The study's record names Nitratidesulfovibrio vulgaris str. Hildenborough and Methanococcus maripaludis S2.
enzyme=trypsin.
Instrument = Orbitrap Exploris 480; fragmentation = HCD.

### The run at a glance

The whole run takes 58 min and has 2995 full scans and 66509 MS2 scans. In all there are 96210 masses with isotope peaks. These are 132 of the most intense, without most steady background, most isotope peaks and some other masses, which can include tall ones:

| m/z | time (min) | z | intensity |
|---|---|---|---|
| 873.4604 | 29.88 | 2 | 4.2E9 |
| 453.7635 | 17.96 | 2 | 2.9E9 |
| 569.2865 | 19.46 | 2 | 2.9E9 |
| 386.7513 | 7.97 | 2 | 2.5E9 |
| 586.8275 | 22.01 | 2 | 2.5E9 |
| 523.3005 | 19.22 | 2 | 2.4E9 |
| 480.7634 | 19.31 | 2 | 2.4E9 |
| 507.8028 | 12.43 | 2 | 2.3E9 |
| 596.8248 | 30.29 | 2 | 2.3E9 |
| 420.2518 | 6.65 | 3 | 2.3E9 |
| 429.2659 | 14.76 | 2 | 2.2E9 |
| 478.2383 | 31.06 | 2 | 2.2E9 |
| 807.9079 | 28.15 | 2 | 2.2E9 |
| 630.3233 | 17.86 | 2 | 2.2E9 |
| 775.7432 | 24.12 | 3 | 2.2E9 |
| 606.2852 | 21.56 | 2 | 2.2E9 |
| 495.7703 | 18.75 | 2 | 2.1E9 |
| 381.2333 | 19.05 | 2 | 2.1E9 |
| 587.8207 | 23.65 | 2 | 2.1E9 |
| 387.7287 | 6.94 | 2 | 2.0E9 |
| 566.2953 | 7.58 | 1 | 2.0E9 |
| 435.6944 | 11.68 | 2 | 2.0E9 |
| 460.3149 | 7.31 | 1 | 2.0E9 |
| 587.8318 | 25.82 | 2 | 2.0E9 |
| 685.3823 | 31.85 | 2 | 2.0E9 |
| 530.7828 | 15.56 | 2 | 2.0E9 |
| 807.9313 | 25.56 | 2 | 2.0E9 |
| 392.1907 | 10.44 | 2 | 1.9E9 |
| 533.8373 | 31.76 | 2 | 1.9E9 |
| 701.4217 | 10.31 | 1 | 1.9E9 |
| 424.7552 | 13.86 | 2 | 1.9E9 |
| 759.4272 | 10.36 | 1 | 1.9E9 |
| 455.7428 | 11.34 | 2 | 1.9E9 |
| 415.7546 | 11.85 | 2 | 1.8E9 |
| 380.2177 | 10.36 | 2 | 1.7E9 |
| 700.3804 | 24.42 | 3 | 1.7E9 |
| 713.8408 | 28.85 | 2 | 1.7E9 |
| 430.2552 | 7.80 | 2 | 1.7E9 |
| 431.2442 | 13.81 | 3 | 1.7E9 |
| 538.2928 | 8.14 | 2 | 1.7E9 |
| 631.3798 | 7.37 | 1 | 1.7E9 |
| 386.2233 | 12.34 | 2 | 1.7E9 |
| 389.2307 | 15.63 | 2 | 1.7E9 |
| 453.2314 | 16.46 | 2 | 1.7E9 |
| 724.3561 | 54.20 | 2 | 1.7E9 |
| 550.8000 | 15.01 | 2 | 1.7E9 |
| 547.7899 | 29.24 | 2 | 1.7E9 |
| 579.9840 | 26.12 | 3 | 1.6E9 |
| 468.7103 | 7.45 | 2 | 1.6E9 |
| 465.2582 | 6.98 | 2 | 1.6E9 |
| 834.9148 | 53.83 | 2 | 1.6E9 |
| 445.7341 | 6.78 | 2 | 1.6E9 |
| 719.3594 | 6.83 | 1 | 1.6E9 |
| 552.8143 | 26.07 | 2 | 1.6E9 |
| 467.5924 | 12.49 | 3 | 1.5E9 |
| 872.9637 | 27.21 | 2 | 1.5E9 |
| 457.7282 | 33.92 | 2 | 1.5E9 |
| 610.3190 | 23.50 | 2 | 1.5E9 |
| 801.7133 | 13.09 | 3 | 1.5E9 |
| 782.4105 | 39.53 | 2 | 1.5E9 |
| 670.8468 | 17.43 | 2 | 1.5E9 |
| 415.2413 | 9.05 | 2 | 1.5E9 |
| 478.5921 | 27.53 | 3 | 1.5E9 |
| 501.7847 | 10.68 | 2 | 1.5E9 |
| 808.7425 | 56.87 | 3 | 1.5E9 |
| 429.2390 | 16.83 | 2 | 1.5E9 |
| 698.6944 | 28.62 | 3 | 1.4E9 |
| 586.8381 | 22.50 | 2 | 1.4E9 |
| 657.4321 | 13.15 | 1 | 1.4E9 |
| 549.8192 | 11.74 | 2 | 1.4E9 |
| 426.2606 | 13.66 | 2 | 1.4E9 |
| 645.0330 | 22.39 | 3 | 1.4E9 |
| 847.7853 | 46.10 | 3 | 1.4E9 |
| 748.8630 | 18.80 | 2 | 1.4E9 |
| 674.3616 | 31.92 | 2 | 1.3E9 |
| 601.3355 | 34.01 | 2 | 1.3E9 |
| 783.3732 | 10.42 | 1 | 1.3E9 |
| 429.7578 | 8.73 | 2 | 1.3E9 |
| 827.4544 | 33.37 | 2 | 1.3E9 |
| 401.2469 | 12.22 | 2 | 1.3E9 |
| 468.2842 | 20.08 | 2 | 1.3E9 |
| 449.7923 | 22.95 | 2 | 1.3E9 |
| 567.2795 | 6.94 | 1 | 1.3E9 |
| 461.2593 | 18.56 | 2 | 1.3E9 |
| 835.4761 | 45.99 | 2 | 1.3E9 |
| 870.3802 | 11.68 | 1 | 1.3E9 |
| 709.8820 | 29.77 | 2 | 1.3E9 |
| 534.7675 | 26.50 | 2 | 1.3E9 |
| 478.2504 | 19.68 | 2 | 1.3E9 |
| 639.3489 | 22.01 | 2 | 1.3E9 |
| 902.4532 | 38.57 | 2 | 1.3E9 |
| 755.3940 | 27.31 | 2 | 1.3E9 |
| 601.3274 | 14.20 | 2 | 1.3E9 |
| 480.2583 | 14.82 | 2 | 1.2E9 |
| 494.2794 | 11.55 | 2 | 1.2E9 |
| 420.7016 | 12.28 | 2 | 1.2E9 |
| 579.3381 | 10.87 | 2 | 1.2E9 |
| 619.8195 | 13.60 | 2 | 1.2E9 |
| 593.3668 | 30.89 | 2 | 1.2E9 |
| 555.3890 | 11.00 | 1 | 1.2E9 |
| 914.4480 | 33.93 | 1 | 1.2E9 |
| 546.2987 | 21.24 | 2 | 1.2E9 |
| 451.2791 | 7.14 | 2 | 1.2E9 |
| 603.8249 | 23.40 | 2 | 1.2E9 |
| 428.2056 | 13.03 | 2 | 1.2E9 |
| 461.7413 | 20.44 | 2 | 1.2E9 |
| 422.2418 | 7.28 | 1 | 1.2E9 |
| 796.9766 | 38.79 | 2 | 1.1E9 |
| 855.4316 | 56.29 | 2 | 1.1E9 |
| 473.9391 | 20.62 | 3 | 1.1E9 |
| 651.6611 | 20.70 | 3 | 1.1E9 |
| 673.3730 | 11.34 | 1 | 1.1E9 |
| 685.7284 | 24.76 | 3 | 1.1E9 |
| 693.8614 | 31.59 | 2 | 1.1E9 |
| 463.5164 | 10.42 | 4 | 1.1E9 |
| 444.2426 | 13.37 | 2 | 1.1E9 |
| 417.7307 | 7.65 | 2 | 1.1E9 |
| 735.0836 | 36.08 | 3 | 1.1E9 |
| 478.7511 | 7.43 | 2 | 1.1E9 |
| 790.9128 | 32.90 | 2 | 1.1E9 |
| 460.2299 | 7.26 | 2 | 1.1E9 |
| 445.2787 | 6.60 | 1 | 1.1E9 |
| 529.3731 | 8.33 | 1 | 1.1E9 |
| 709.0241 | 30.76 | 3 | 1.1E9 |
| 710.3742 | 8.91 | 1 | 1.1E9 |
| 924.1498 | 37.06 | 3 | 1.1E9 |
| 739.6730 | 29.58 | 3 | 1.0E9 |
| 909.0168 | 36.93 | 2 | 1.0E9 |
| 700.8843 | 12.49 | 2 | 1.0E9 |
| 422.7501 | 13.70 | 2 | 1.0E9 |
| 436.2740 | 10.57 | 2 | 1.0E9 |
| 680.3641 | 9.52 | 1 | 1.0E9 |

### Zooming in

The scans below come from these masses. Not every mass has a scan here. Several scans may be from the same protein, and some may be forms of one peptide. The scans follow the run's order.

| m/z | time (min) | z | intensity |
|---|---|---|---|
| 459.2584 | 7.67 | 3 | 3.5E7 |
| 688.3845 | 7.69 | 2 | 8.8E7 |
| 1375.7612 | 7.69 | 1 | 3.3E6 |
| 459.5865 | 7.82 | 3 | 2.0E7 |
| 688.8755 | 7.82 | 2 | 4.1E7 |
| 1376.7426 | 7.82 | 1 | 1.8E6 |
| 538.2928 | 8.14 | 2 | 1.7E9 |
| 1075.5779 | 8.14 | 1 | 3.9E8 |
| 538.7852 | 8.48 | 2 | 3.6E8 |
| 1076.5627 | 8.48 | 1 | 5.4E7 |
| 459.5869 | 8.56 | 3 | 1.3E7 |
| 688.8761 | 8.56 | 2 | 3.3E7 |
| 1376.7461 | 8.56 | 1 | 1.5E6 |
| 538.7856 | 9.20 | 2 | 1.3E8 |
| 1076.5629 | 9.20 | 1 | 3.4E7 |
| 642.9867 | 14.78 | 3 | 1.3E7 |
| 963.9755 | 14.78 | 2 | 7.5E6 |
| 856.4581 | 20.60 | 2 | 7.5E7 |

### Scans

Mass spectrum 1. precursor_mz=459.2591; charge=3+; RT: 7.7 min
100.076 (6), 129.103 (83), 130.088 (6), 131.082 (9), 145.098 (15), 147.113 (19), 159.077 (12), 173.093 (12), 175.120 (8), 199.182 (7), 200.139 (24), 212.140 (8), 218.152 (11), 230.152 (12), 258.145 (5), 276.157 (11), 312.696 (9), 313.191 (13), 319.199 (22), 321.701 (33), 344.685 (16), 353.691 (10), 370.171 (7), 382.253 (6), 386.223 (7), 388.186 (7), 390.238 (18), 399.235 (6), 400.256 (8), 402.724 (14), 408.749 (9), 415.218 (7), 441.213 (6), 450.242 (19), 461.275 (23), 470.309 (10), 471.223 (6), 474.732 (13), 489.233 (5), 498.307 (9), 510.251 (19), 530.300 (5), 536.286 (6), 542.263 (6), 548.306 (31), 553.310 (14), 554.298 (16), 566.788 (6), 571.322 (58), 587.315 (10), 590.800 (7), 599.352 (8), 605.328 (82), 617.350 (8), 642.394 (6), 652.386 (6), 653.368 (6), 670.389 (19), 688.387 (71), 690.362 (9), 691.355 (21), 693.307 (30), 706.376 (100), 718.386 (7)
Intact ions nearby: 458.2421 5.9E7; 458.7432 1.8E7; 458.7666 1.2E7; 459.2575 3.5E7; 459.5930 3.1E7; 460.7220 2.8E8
First choice: ATKVNGVTGSAATAK (confidence 99%)
Source protein: Phosphate-binding protein (pstS, Q728X5, Nitratidesulfovibrio vulgaris)
Identified fragments: 129.10: y1-H2O | 130.09: y1-NH3 | 131.08: int TG-CO | 145.10: a2 | 147.11: y1 | 159.08: int TG | 173.09: b2 | 200.14: y2-H2O | 212.14: int TK-H2O | 218.15: y2 | 230.15: int TK | 258.15: int GVT | 319.20: y3 | 344.69: y8-H2O²⁺ | 353.69: y8²⁺ | 386.22: b8²⁺ | 390.24: y4 | 399.24: int KVNG | 400.26: b4 | 461.28: y5 | 530.30: y6-H2O | 548.31: y6 | 553.31: b6-H2O | 554.30: b6-NH3 | 571.32: b6 | 587.32: y7-H2O | 605.33: y7 | 642.39: a7 | 652.39: b7-H2O | 653.37: b7-NH3 | 670.39: b7 | 688.39: p²⁺ | 706.38: y8

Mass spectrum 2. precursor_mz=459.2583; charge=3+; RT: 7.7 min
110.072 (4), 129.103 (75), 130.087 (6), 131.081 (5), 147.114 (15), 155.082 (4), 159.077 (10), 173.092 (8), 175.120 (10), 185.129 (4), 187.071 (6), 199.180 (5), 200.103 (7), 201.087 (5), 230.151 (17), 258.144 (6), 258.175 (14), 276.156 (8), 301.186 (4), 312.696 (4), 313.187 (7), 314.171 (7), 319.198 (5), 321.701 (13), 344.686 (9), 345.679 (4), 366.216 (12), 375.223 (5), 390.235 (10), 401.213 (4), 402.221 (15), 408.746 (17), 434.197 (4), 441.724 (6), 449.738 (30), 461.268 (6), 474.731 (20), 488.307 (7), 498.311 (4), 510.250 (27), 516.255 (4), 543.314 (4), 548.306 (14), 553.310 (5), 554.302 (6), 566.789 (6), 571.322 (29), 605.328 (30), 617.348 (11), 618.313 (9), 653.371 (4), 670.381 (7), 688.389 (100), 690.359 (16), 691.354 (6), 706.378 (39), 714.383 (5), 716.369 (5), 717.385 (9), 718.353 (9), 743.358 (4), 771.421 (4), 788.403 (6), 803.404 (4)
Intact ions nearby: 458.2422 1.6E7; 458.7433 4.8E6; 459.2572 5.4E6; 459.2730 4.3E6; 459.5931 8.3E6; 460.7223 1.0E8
Same precursor as scan 1 and at about the same time. Recurring here: that scan's b7, y1, y3, y4, y5, y6, y7 and y8.
First choice: ATKVNGVTGSAATAK (confidence 99%)
Source protein: Phosphate-binding protein (pstS, Q728X5, Nitratidesulfovibrio vulgaris)
Identified fragments: 129.10: y1-H2O | 130.09: y1-NH3 | 147.11: y1 | 155.08: b2-H2O | 173.09: b2 | 258.14: int GVT | 301.19: b3 | 319.20: y3 | 344.69: y8-H2O²⁺ | 390.24: y4 | 449.74: b10-NH3²⁺ | 461.27: y5 | 548.31: y6 | 553.31: b6-H2O | 554.30: b6-NH3 | 571.32: b6 | 605.33: y7 | 653.37: b7-NH3 | 670.38: b7 | 706.38: y8 | 771.42: b8 | 788.40: y9-NH3

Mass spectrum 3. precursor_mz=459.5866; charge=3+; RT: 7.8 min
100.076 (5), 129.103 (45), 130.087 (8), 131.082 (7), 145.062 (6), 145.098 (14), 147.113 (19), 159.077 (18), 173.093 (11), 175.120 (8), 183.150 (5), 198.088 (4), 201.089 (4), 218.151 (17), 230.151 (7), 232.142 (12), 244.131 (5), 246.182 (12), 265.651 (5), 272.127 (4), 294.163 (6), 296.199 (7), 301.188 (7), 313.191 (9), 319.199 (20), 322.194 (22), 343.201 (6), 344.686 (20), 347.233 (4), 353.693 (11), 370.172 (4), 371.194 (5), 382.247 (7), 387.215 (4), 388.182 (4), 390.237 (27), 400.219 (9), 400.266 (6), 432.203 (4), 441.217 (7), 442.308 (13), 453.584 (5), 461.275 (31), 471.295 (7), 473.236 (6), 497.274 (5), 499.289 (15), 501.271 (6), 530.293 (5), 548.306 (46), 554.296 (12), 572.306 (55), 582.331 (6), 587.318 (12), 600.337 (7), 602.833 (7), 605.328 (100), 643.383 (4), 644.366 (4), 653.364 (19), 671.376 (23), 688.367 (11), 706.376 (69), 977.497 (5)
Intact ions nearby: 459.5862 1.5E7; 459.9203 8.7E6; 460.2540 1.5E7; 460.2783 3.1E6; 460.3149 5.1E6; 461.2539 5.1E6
Compared with scan 1, this peptide measures about 0.98 Da heavier. Recurring here: that scan's y2, y3, y4, y5, y6, y7, y8 and y8²⁺. Moved by the same mass: scan 1's b6 to 572.31, b7 to 671.38.
First choice: ATKVN(+0.98)GVTGSAATAK (confidence 98%)
Source protein: Phosphate-binding protein (pstS, Q728X5, Nitratidesulfovibrio vulgaris)
Identified fragments: 129.10: y1-H2O | 130.09: y1-NH3 | 131.08: int TG-CO | 145.06: int GS | 145.10: a2 | 147.11: y1 | 159.08: int TG | 173.09: b2 | 218.15: y2 | 230.15: int TK | 244.13: int AAT | 265.65: y6-H2O²⁺ | 272.13: int VN(+0.98)G | 294.16: y7-H2O²⁺ | 301.19: b3 | 319.20: y3 | 343.20: int KVN(+0.98) | 344.69: y8-H2O²⁺ | 353.69: y8²⁺ | 371.19: int VN(+0.98)GV | 382.25: b4-H2O | 390.24: y4 | 400.22: int KVN(+0.98)G | 453.58: p-H2O³⁺ | 461.28: y5 | 497.27: b5-H2O | 530.29: y6-H2O | 548.31: y6 | 554.30: b6-H2O | 572.31: b6 | 587.32: y7-H2O | 602.83: y13²⁺ | 605.33: y7 | 643.38: a7 | 671.38: b7 | 688.37: y8-H2O | 706.38: y8 | 977.50: y11

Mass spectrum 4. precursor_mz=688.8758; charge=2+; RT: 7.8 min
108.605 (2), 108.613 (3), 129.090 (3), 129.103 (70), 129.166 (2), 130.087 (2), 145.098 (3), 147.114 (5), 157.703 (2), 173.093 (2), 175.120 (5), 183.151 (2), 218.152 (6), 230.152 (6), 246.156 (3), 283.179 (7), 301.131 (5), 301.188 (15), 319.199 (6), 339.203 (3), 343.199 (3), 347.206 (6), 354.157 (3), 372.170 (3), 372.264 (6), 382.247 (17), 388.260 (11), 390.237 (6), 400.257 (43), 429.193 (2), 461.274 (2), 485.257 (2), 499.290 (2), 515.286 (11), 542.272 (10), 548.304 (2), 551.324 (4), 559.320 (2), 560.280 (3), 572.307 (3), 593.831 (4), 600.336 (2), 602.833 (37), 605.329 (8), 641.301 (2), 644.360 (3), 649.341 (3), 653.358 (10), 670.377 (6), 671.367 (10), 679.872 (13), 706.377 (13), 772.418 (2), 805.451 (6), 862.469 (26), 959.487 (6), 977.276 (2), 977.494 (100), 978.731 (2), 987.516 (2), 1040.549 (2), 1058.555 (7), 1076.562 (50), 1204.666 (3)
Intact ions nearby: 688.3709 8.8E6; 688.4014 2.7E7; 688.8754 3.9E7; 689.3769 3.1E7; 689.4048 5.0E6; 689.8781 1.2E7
Same neutral mass as scan 3, at another charge and at about the same time. Recurring here: that scan's y3, y4, y5, y6, y7, y8, y11 and y13²⁺.
First choice: ATKVN(+0.98)GVTGSAATAK (confidence 99%)
Source protein: Phosphate-binding protein (pstS, Q728X5, Nitratidesulfovibrio vulgaris)
Identified fragments: 129.10: y1-H2O | 130.09: y1-NH3 | 145.10: a2 | 147.11: y1 | 173.09: b2 | 218.15: y2 | 230.15: int TK | 283.18: b3-H2O | 301.19: b3 | 319.20: y3 | 343.20: int KVN(+0.98) | 372.26: a4 | 382.25: b4-H2O | 390.24: y4 | 400.26: b4 | 461.27: y5 | 485.26: b11-H2O²⁺ | 515.29: b5 | 548.30: y6 | 572.31: b6 | 593.83: y13-H2O²⁺ | 602.83: y13²⁺ | 605.33: y7 | 653.36: y14²⁺ | 679.87: p-H2O²⁺ | 706.38: y8 | 772.42: b8 | 805.45: y9 | 862.47: y10 | 959.49: y11-H2O | 977.49: y11 | 987.52: b11 | 1040.55: b12-H2O | 1058.56: b12 | 1076.56: y12 | 1204.67: y13

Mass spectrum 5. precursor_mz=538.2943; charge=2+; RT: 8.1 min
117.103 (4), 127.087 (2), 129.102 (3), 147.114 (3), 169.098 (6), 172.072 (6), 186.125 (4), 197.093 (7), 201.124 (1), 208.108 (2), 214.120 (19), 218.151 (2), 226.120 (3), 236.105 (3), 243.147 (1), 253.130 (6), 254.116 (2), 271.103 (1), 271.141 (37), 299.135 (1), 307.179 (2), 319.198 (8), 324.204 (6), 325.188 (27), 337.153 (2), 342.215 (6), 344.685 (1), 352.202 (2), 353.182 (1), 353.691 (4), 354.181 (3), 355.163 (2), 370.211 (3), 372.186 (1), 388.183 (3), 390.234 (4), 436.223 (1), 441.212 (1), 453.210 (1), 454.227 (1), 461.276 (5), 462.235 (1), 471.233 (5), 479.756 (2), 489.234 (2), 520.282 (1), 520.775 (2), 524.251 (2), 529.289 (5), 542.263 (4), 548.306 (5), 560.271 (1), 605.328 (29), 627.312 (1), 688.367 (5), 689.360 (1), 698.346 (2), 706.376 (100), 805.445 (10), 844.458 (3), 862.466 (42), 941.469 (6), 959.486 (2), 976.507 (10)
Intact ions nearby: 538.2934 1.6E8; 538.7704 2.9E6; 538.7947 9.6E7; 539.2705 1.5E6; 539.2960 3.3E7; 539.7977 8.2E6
Relative to scan 2, the neutral mass is about 300.18 Da lighter. Shared peaks include that scan's y1, y3, y4, y5, y6, y7 and y8. Shifted by that mass: scan 2's b6 to 271.14 (b3 here), b7 to 370.21 (b4 here).
First choice: VNGVTGSAATAK (confidence 99%)
Source protein: Phosphate-binding protein (pstS, Q728X5, Nitratidesulfovibrio vulgaris)
Identified fragments: 129.10: y1-H2O | 147.11: y1 | 172.07: int NG | 186.13: a2 | 197.09: b2-NH3 | 201.12: y2-NH3 | 214.12: b2 | 218.15: y2 | 243.15: a3 | 253.13: b3-H2O | 254.12: b3-NH3 | 271.14: b3 | 319.20: y3 | 342.22: a4 | 344.69: y8-H2O²⁺ | 352.20: b4-H2O | 353.18: b4-NH3 | 353.69: y8²⁺ | 370.21: b4 | 390.23: y4 | 454.23: b5-NH3 | 461.28: y5 | 479.76: y11-H2O²⁺ | 529.29: p-H2O²⁺ | 548.31: y6 | 605.33: y7 | 688.37: y8-H2O | 706.38: y8 | 805.45: y9 | 844.46: y10-H2O | 862.47: y10 | 959.49: y11-NH3 | 976.51: y11

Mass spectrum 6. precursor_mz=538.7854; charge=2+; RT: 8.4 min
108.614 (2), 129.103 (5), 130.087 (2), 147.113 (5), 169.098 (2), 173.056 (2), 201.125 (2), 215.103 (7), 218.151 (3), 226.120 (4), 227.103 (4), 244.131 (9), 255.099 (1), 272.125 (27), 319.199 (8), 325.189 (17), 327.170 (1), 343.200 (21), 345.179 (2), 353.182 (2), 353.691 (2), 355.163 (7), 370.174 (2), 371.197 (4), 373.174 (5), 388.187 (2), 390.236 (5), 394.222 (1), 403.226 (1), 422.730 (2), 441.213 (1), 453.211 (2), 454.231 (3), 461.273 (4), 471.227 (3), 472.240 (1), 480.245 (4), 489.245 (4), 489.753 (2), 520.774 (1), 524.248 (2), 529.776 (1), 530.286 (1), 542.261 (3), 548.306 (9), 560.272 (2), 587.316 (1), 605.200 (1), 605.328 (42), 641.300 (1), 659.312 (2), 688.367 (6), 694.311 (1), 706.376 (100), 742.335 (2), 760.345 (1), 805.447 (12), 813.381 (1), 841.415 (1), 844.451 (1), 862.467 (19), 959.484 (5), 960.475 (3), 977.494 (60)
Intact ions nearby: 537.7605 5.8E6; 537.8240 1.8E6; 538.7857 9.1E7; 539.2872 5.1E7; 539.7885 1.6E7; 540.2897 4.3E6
Relative to scan 5, this peptide measures about 0.98 Da heavier. Recurring here: scan 5's y4, y5, y6, y7, y8, y8²⁺, y9 and y10. Shifted by that mass: scan 5's b2 to 215.10, b3 to 272.13, b4 to 371.20, y11 to 977.49.
First choice: VN(+0.98)GVTGSAATAK (confidence 99%)
Source protein: Phosphate-binding protein (pstS, Q728X5, Nitratidesulfovibrio vulgaris)
Identified fragments: 129.10: y1-H2O | 130.09: y1-NH3 | 147.11: y1 | 173.06: int N(+0.98)G | 201.13: y2-NH3 | 215.10: b2 | 218.15: y2 | 244.13: a3 | 255.10: b3-NH3 | 272.13: b3 | 319.20: y3 | 343.20: a4 | 345.18: y8-NH3²⁺ | 353.18: b4-H2O | 353.69: y8²⁺ | 371.20: b4 | 373.17: int N(+0.98)GVT | 390.24: y4 | 394.22: y9-H2O²⁺ | 403.23: y9²⁺ | 422.73: y10-H2O²⁺ | 454.23: b5-H2O | 461.27: y5 | 472.24: b5 | 480.25: y11-H2O²⁺ | 529.78: p-H2O²⁺ | 548.31: y6 | 587.32: y7-H2O | 605.33: y7 | 688.37: y8-H2O | 706.38: y8 | 805.45: y9 | 841.42: b10-H2O | 844.45: y10-H2O | 862.47: y10 | 959.48: y11-H2O | 960.48: y11-NH3 | 977.49: y11

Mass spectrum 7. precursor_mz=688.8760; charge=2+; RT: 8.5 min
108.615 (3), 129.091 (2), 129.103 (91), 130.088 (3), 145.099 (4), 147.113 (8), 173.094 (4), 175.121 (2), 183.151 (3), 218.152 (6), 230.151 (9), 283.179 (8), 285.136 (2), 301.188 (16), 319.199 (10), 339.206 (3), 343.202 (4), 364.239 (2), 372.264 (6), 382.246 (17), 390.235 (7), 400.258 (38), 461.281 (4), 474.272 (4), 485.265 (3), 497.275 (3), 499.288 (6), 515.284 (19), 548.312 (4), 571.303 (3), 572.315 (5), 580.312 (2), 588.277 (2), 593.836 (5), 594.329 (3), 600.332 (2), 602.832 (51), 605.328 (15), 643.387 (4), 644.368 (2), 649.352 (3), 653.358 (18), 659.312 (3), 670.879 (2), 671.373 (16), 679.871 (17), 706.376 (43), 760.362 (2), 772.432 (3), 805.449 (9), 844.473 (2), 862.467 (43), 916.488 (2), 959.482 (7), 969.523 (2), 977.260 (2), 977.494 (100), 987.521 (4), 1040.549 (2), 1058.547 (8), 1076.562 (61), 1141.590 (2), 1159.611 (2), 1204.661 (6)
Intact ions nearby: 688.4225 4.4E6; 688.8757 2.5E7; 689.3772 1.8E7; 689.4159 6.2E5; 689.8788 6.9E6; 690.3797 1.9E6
Same precursor as scan 4. Recurring here: that scan's y8, y9, y10, y11, y12, y13, y13²⁺ and y14²⁺.
First choice: ATKVN(+0.98)GVTGSAATAK (confidence 99%)
Source protein: Phosphate-binding protein (pstS, Q728X5, Nitratidesulfovibrio vulgaris)
Identified fragments: 129.10: y1-H2O | 130.09: y1-NH3 | 145.10: a2 | 147.11: y1 | 173.09: b2 | 218.15: y2 | 230.15: int TK | 283.18: b3-H2O | 301.19: b3 | 319.20: y3 | 343.20: int KVN(+0.98) | 372.26: a4 | 382.25: b4-H2O | 390.24: y4 | 400.26: b4 | 461.28: y5 | 485.27: b11-H2O²⁺ | 497.28: b5-H2O | 515.28: b5 | 548.31: y6 | 571.30: b13-H2O²⁺ | 572.32: b6 | 580.31: b13²⁺ | 593.84: y13-H2O²⁺ | 594.33: y13-NH3²⁺ | 602.83: y13²⁺ | 605.33: y7 | 653.36: y14²⁺ | 671.37: b7 | 679.87: p-H2O²⁺ | 706.38: y8 | 772.43: b8 | 805.45: y9 | 862.47: y10 | 916.49: b10 | 959.48: y11-H2O | 977.49: y11 | 987.52: b11 | 1040.55: b12-H2O | 1058.55: b12 | 1076.56: y12 | 1141.59: b13-H2O | 1159.61: b13 | 1204.66: y13

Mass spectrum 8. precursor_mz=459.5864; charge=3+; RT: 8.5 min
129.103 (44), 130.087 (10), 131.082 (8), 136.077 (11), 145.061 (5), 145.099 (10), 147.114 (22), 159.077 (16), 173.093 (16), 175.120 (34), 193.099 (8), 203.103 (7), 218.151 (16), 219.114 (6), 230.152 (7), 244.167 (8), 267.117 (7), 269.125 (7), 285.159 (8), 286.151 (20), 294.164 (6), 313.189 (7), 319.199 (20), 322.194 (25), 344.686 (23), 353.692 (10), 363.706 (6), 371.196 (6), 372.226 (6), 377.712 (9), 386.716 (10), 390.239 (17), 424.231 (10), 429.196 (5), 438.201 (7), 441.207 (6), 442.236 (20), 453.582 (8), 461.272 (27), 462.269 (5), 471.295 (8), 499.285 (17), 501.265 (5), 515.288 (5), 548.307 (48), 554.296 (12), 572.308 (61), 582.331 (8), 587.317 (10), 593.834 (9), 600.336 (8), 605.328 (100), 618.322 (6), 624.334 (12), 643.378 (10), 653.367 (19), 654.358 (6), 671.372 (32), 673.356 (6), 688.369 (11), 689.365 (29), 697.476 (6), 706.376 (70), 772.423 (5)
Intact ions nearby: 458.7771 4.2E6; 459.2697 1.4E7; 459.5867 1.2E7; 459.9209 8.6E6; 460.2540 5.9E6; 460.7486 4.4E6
Same neutral mass as scan 7, in a different charge state and at about the same time. Recurring here: scan 7's y1, y2, y3, y4, y5, y6, y7 and y8.
First choice: ATKVN(+0.98)GVTGSAATAK (confidence 98%)
Source protein: Phosphate-binding protein (pstS, Q728X5, Nitratidesulfovibrio vulgaris)
Identified fragments: 129.10: y1-H2O | 130.09: y1-NH3 | 131.08: int TG-CO | 145.06: int GS | 145.10: a2 | 147.11: y1 | 159.08: int TG | 173.09: b2 | 218.15: y2 | 230.15: int TK | 294.16: y7-H2O²⁺ | 319.20: y3 | 344.69: y8-H2O²⁺ | 353.69: y8²⁺ | 371.20: int VN(+0.98)GV | 372.23: y4-H2O | 377.71: b8-H2O²⁺ | 386.72: b8²⁺ | 390.24: y4 | 453.58: p-H2O³⁺ | 461.27: y5 | 515.29: b5 | 548.31: y6 | 554.30: b6-H2O | 572.31: b6 | 587.32: y7-H2O | 593.83: y13-H2O²⁺ | 605.33: y7 | 643.38: a7 | 671.37: b7 | 688.37: y8-H2O | 706.38: y8 | 772.42: b8

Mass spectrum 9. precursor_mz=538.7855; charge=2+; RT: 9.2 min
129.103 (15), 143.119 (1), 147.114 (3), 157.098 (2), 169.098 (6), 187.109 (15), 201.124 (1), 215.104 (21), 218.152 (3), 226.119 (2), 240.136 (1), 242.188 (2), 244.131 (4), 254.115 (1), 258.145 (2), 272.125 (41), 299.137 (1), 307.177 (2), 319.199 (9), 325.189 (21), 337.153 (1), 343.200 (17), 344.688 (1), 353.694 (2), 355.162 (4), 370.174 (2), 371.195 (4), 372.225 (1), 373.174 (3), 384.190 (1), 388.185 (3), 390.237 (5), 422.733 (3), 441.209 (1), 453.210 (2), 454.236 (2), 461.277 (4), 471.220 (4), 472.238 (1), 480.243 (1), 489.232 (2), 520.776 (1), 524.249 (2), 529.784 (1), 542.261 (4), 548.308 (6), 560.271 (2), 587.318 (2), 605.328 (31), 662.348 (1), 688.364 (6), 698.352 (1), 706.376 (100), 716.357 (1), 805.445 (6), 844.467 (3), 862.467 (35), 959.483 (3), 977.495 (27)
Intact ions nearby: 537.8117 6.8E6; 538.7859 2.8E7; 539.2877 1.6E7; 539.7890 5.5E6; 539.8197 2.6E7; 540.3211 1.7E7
Same precursor as scan 6. Recurring here: that scan's y5, y6, y7, y8, y8²⁺, y9, y10 and y11.
First choice: VN(+0.98)GVTGSAATAK (confidence 99%)
Source protein: Phosphate-binding protein (pstS, Q728X5, Nitratidesulfovibrio vulgaris)
Identified fragments: 129.10: y1-H2O | 147.11: y1 | 157.10: int GV | 187.11: a2 | 201.12: y2-NH3 | 215.10: b2 | 218.15: y2 | 240.14: int GVT-H2O | 244.13: a3 | 254.12: b3-H2O | 258.15: int GVT | 272.13: b3 | 319.20: y3 | 343.20: a4 | 344.69: y8-H2O²⁺ | 353.69: y8²⁺ | 371.20: b4 | 372.23: y4-H2O | 373.17: int N(+0.98)GVT | 390.24: y4 | 422.73: y10-H2O²⁺ | 454.24: b5-H2O | 461.28: y5 | 472.24: b5 | 480.24: y11-H2O²⁺ | 529.78: p-H2O²⁺ | 548.31: y6 | 587.32: y7-H2O | 605.33: y7 | 688.36: y8-H2O | 706.38: y8 | 805.45: y9 | 862.47: y10 | 959.48: y11-H2O | 977.50: y11

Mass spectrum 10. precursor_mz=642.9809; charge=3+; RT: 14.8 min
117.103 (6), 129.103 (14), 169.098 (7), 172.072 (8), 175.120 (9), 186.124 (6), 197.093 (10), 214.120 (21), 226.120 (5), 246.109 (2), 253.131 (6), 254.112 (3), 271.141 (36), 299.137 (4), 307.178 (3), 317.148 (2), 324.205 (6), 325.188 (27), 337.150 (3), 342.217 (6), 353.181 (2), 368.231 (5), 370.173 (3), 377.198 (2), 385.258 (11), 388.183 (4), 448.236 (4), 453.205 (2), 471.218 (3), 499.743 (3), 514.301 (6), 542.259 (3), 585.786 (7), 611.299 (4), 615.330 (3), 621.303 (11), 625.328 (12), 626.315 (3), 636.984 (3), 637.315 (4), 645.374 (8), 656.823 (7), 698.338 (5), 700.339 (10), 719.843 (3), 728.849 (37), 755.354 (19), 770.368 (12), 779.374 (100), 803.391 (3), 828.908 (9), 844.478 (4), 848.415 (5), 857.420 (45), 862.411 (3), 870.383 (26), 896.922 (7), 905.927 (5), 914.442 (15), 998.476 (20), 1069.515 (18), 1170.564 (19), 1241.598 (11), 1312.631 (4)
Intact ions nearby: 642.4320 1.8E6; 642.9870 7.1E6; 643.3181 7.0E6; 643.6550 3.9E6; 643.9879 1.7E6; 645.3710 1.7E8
Against scan 5, this peptide measures about 851.35 Da heavier. The peaks in common include that scan's b2 and b3. Shifted by that mass: scan 5's y1 to 998.48 (y9 here), y2 to 1069.52 (y10 here), y3 to 1170.56 (y11 here), y4 to 1241.60 (y12 here), y5 to 1312.63 (y13 here).
First choice: VNGVTGSAATAKDGSYAMAR (confidence 90%)
Source protein: Phosphate-binding protein (pstS, Q728X5, Nitratidesulfovibrio vulgaris)
Identified fragments: 172.07: int NG | 175.12: y1 | 186.12: a2 | 197.09: b2-NH3 | 214.12: b2 | 246.11: int TGS | 253.13: b3-H2O | 254.11: b3-NH3 | 271.14: b3 | 317.15: int TGSA | 353.18: b4-NH3 | 377.20: y3 | 388.18: int KDGS | 448.24: y4 | 499.74: y9²⁺ | 585.79: y11²⁺ | 611.30: y5 | 621.30: y12²⁺ | 636.98: p-H2O³⁺ | 637.32: p-NH3³⁺ | 656.82: y13²⁺ | 698.34: y6 | 700.34: y14²⁺ | 719.84: y15-H2O²⁺ | 728.85: y15²⁺ | 755.35: y7 | 770.37: y16-H2O²⁺ | 779.37: y16²⁺ | 828.91: y17²⁺ | 848.42: y18-H2O²⁺ | 857.42: y18²⁺ | 870.38: y8 | 905.93: y19-NH3²⁺ | 914.44: y19²⁺ | 998.48: y9 | 1069.52: y10 | 1170.56: y11 | 1241.60: y12 | 1312.63: y13

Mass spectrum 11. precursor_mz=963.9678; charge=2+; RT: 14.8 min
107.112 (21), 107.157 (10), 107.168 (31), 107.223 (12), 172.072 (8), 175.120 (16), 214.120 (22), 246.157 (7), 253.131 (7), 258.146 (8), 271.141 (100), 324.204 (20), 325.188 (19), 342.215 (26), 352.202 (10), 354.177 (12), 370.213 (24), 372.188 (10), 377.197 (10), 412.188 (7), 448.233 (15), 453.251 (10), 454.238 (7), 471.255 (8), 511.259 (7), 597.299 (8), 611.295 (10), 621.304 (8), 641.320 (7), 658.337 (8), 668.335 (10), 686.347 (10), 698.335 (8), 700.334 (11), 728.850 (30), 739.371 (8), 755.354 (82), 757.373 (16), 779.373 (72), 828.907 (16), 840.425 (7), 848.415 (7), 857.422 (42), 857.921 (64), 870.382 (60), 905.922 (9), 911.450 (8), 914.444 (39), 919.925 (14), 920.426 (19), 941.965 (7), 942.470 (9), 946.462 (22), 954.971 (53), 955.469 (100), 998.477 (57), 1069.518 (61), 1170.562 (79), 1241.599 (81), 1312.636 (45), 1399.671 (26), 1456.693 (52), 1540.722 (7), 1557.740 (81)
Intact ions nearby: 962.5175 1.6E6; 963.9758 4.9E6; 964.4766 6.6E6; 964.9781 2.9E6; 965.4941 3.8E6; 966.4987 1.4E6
The same neutral mass as scan 10, in a different charge state and at about the same time. The peaks in common include that scan's y12²⁺, y13, y14²⁺, y15²⁺, y16²⁺, y17²⁺, y18²⁺ and y19²⁺.
First choice: VNGVTGSAATAKDGSYAMAR (confidence 90%)
Source protein: Phosphate-binding protein (pstS, Q728X5, Nitratidesulfovibrio vulgaris)
Identified fragments: 172.07: int NG | 175.12: y1 | 214.12: b2 | 246.16: y2 | 253.13: b3-H2O | 258.15: int GVT | 271.14: b3 | 342.22: a4 | 352.20: b4-H2O | 370.21: b4 | 372.19: int NGVT | 377.20: y3 | 448.23: y4 | 453.25: b5-H2O | 471.26: b5 | 597.30: b7-H2O | 611.30: y5 | 621.30: y12²⁺ | 668.34: b8-H2O | 686.35: b8 | 698.34: y6 | 700.33: y14²⁺ | 728.85: y15²⁺ | 739.37: b9-H2O | 755.35: y7 | 779.37: y16²⁺ | 828.91: y17²⁺ | 840.43: b10-H2O | 848.42: y18-H2O²⁺ | 857.42: y18²⁺ | 857.92: y18²⁺ iso1 | 870.38: y8 | 905.92: y19-NH3²⁺ | 914.44: y19²⁺ | 954.97: p-H2O²⁺ | 955.47: p-NH3²⁺ | 998.48: y9 | 1069.52: y10 | 1170.56: y11 | 1241.60: y12 | 1312.64: y13 | 1399.67: y14 | 1456.69: y15 | 1540.72: y16-NH3 | 1557.74: y16

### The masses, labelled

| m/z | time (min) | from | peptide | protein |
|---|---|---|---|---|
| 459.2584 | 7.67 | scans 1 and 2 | ATKVNGVTGSAATAK | pstS |
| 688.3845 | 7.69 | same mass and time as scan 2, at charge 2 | ATKVNGVTGSAATAK | pstS |
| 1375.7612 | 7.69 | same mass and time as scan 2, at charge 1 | ATKVNGVTGSAATAK | pstS |
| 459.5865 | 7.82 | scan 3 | ATKVN(+0.98)GVTGSAATAK | pstS |
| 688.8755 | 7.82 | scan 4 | ATKVN(+0.98)GVTGSAATAK | pstS |
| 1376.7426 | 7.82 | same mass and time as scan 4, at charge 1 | ATKVN(+0.98)GVTGSAATAK | pstS |
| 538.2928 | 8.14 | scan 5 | VNGVTGSAATAK | pstS |
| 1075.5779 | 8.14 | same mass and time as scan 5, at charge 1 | VNGVTGSAATAK | pstS |
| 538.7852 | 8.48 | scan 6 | VN(+0.98)GVTGSAATAK | pstS |
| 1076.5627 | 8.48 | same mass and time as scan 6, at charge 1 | VN(+0.98)GVTGSAATAK | pstS |
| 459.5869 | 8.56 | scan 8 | ATKVN(+0.98)GVTGSAATAK | pstS |
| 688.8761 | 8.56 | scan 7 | ATKVN(+0.98)GVTGSAATAK | pstS |
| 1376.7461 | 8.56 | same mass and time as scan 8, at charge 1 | ATKVN(+0.98)GVTGSAATAK | pstS |
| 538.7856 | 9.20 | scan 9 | VN(+0.98)GVTGSAATAK | pstS |
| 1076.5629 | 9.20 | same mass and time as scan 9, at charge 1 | VN(+0.98)GVTGSAATAK | pstS |
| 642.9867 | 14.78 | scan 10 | VNGVTGSAATAKDGSYAMAR | pstS |
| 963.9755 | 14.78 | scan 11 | VNGVTGSAATAKDGSYAMAR | pstS |
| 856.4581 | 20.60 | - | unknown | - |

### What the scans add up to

- Scans 1, 2, 3, 4, 5, 6, 7, 8, 9, 10 and 11: 3 peptides of Phosphate-binding protein (pstS, Q728X5, Nitratidesulfovibrio vulgaris). These scans cover residues 209-231 of its 270 residues.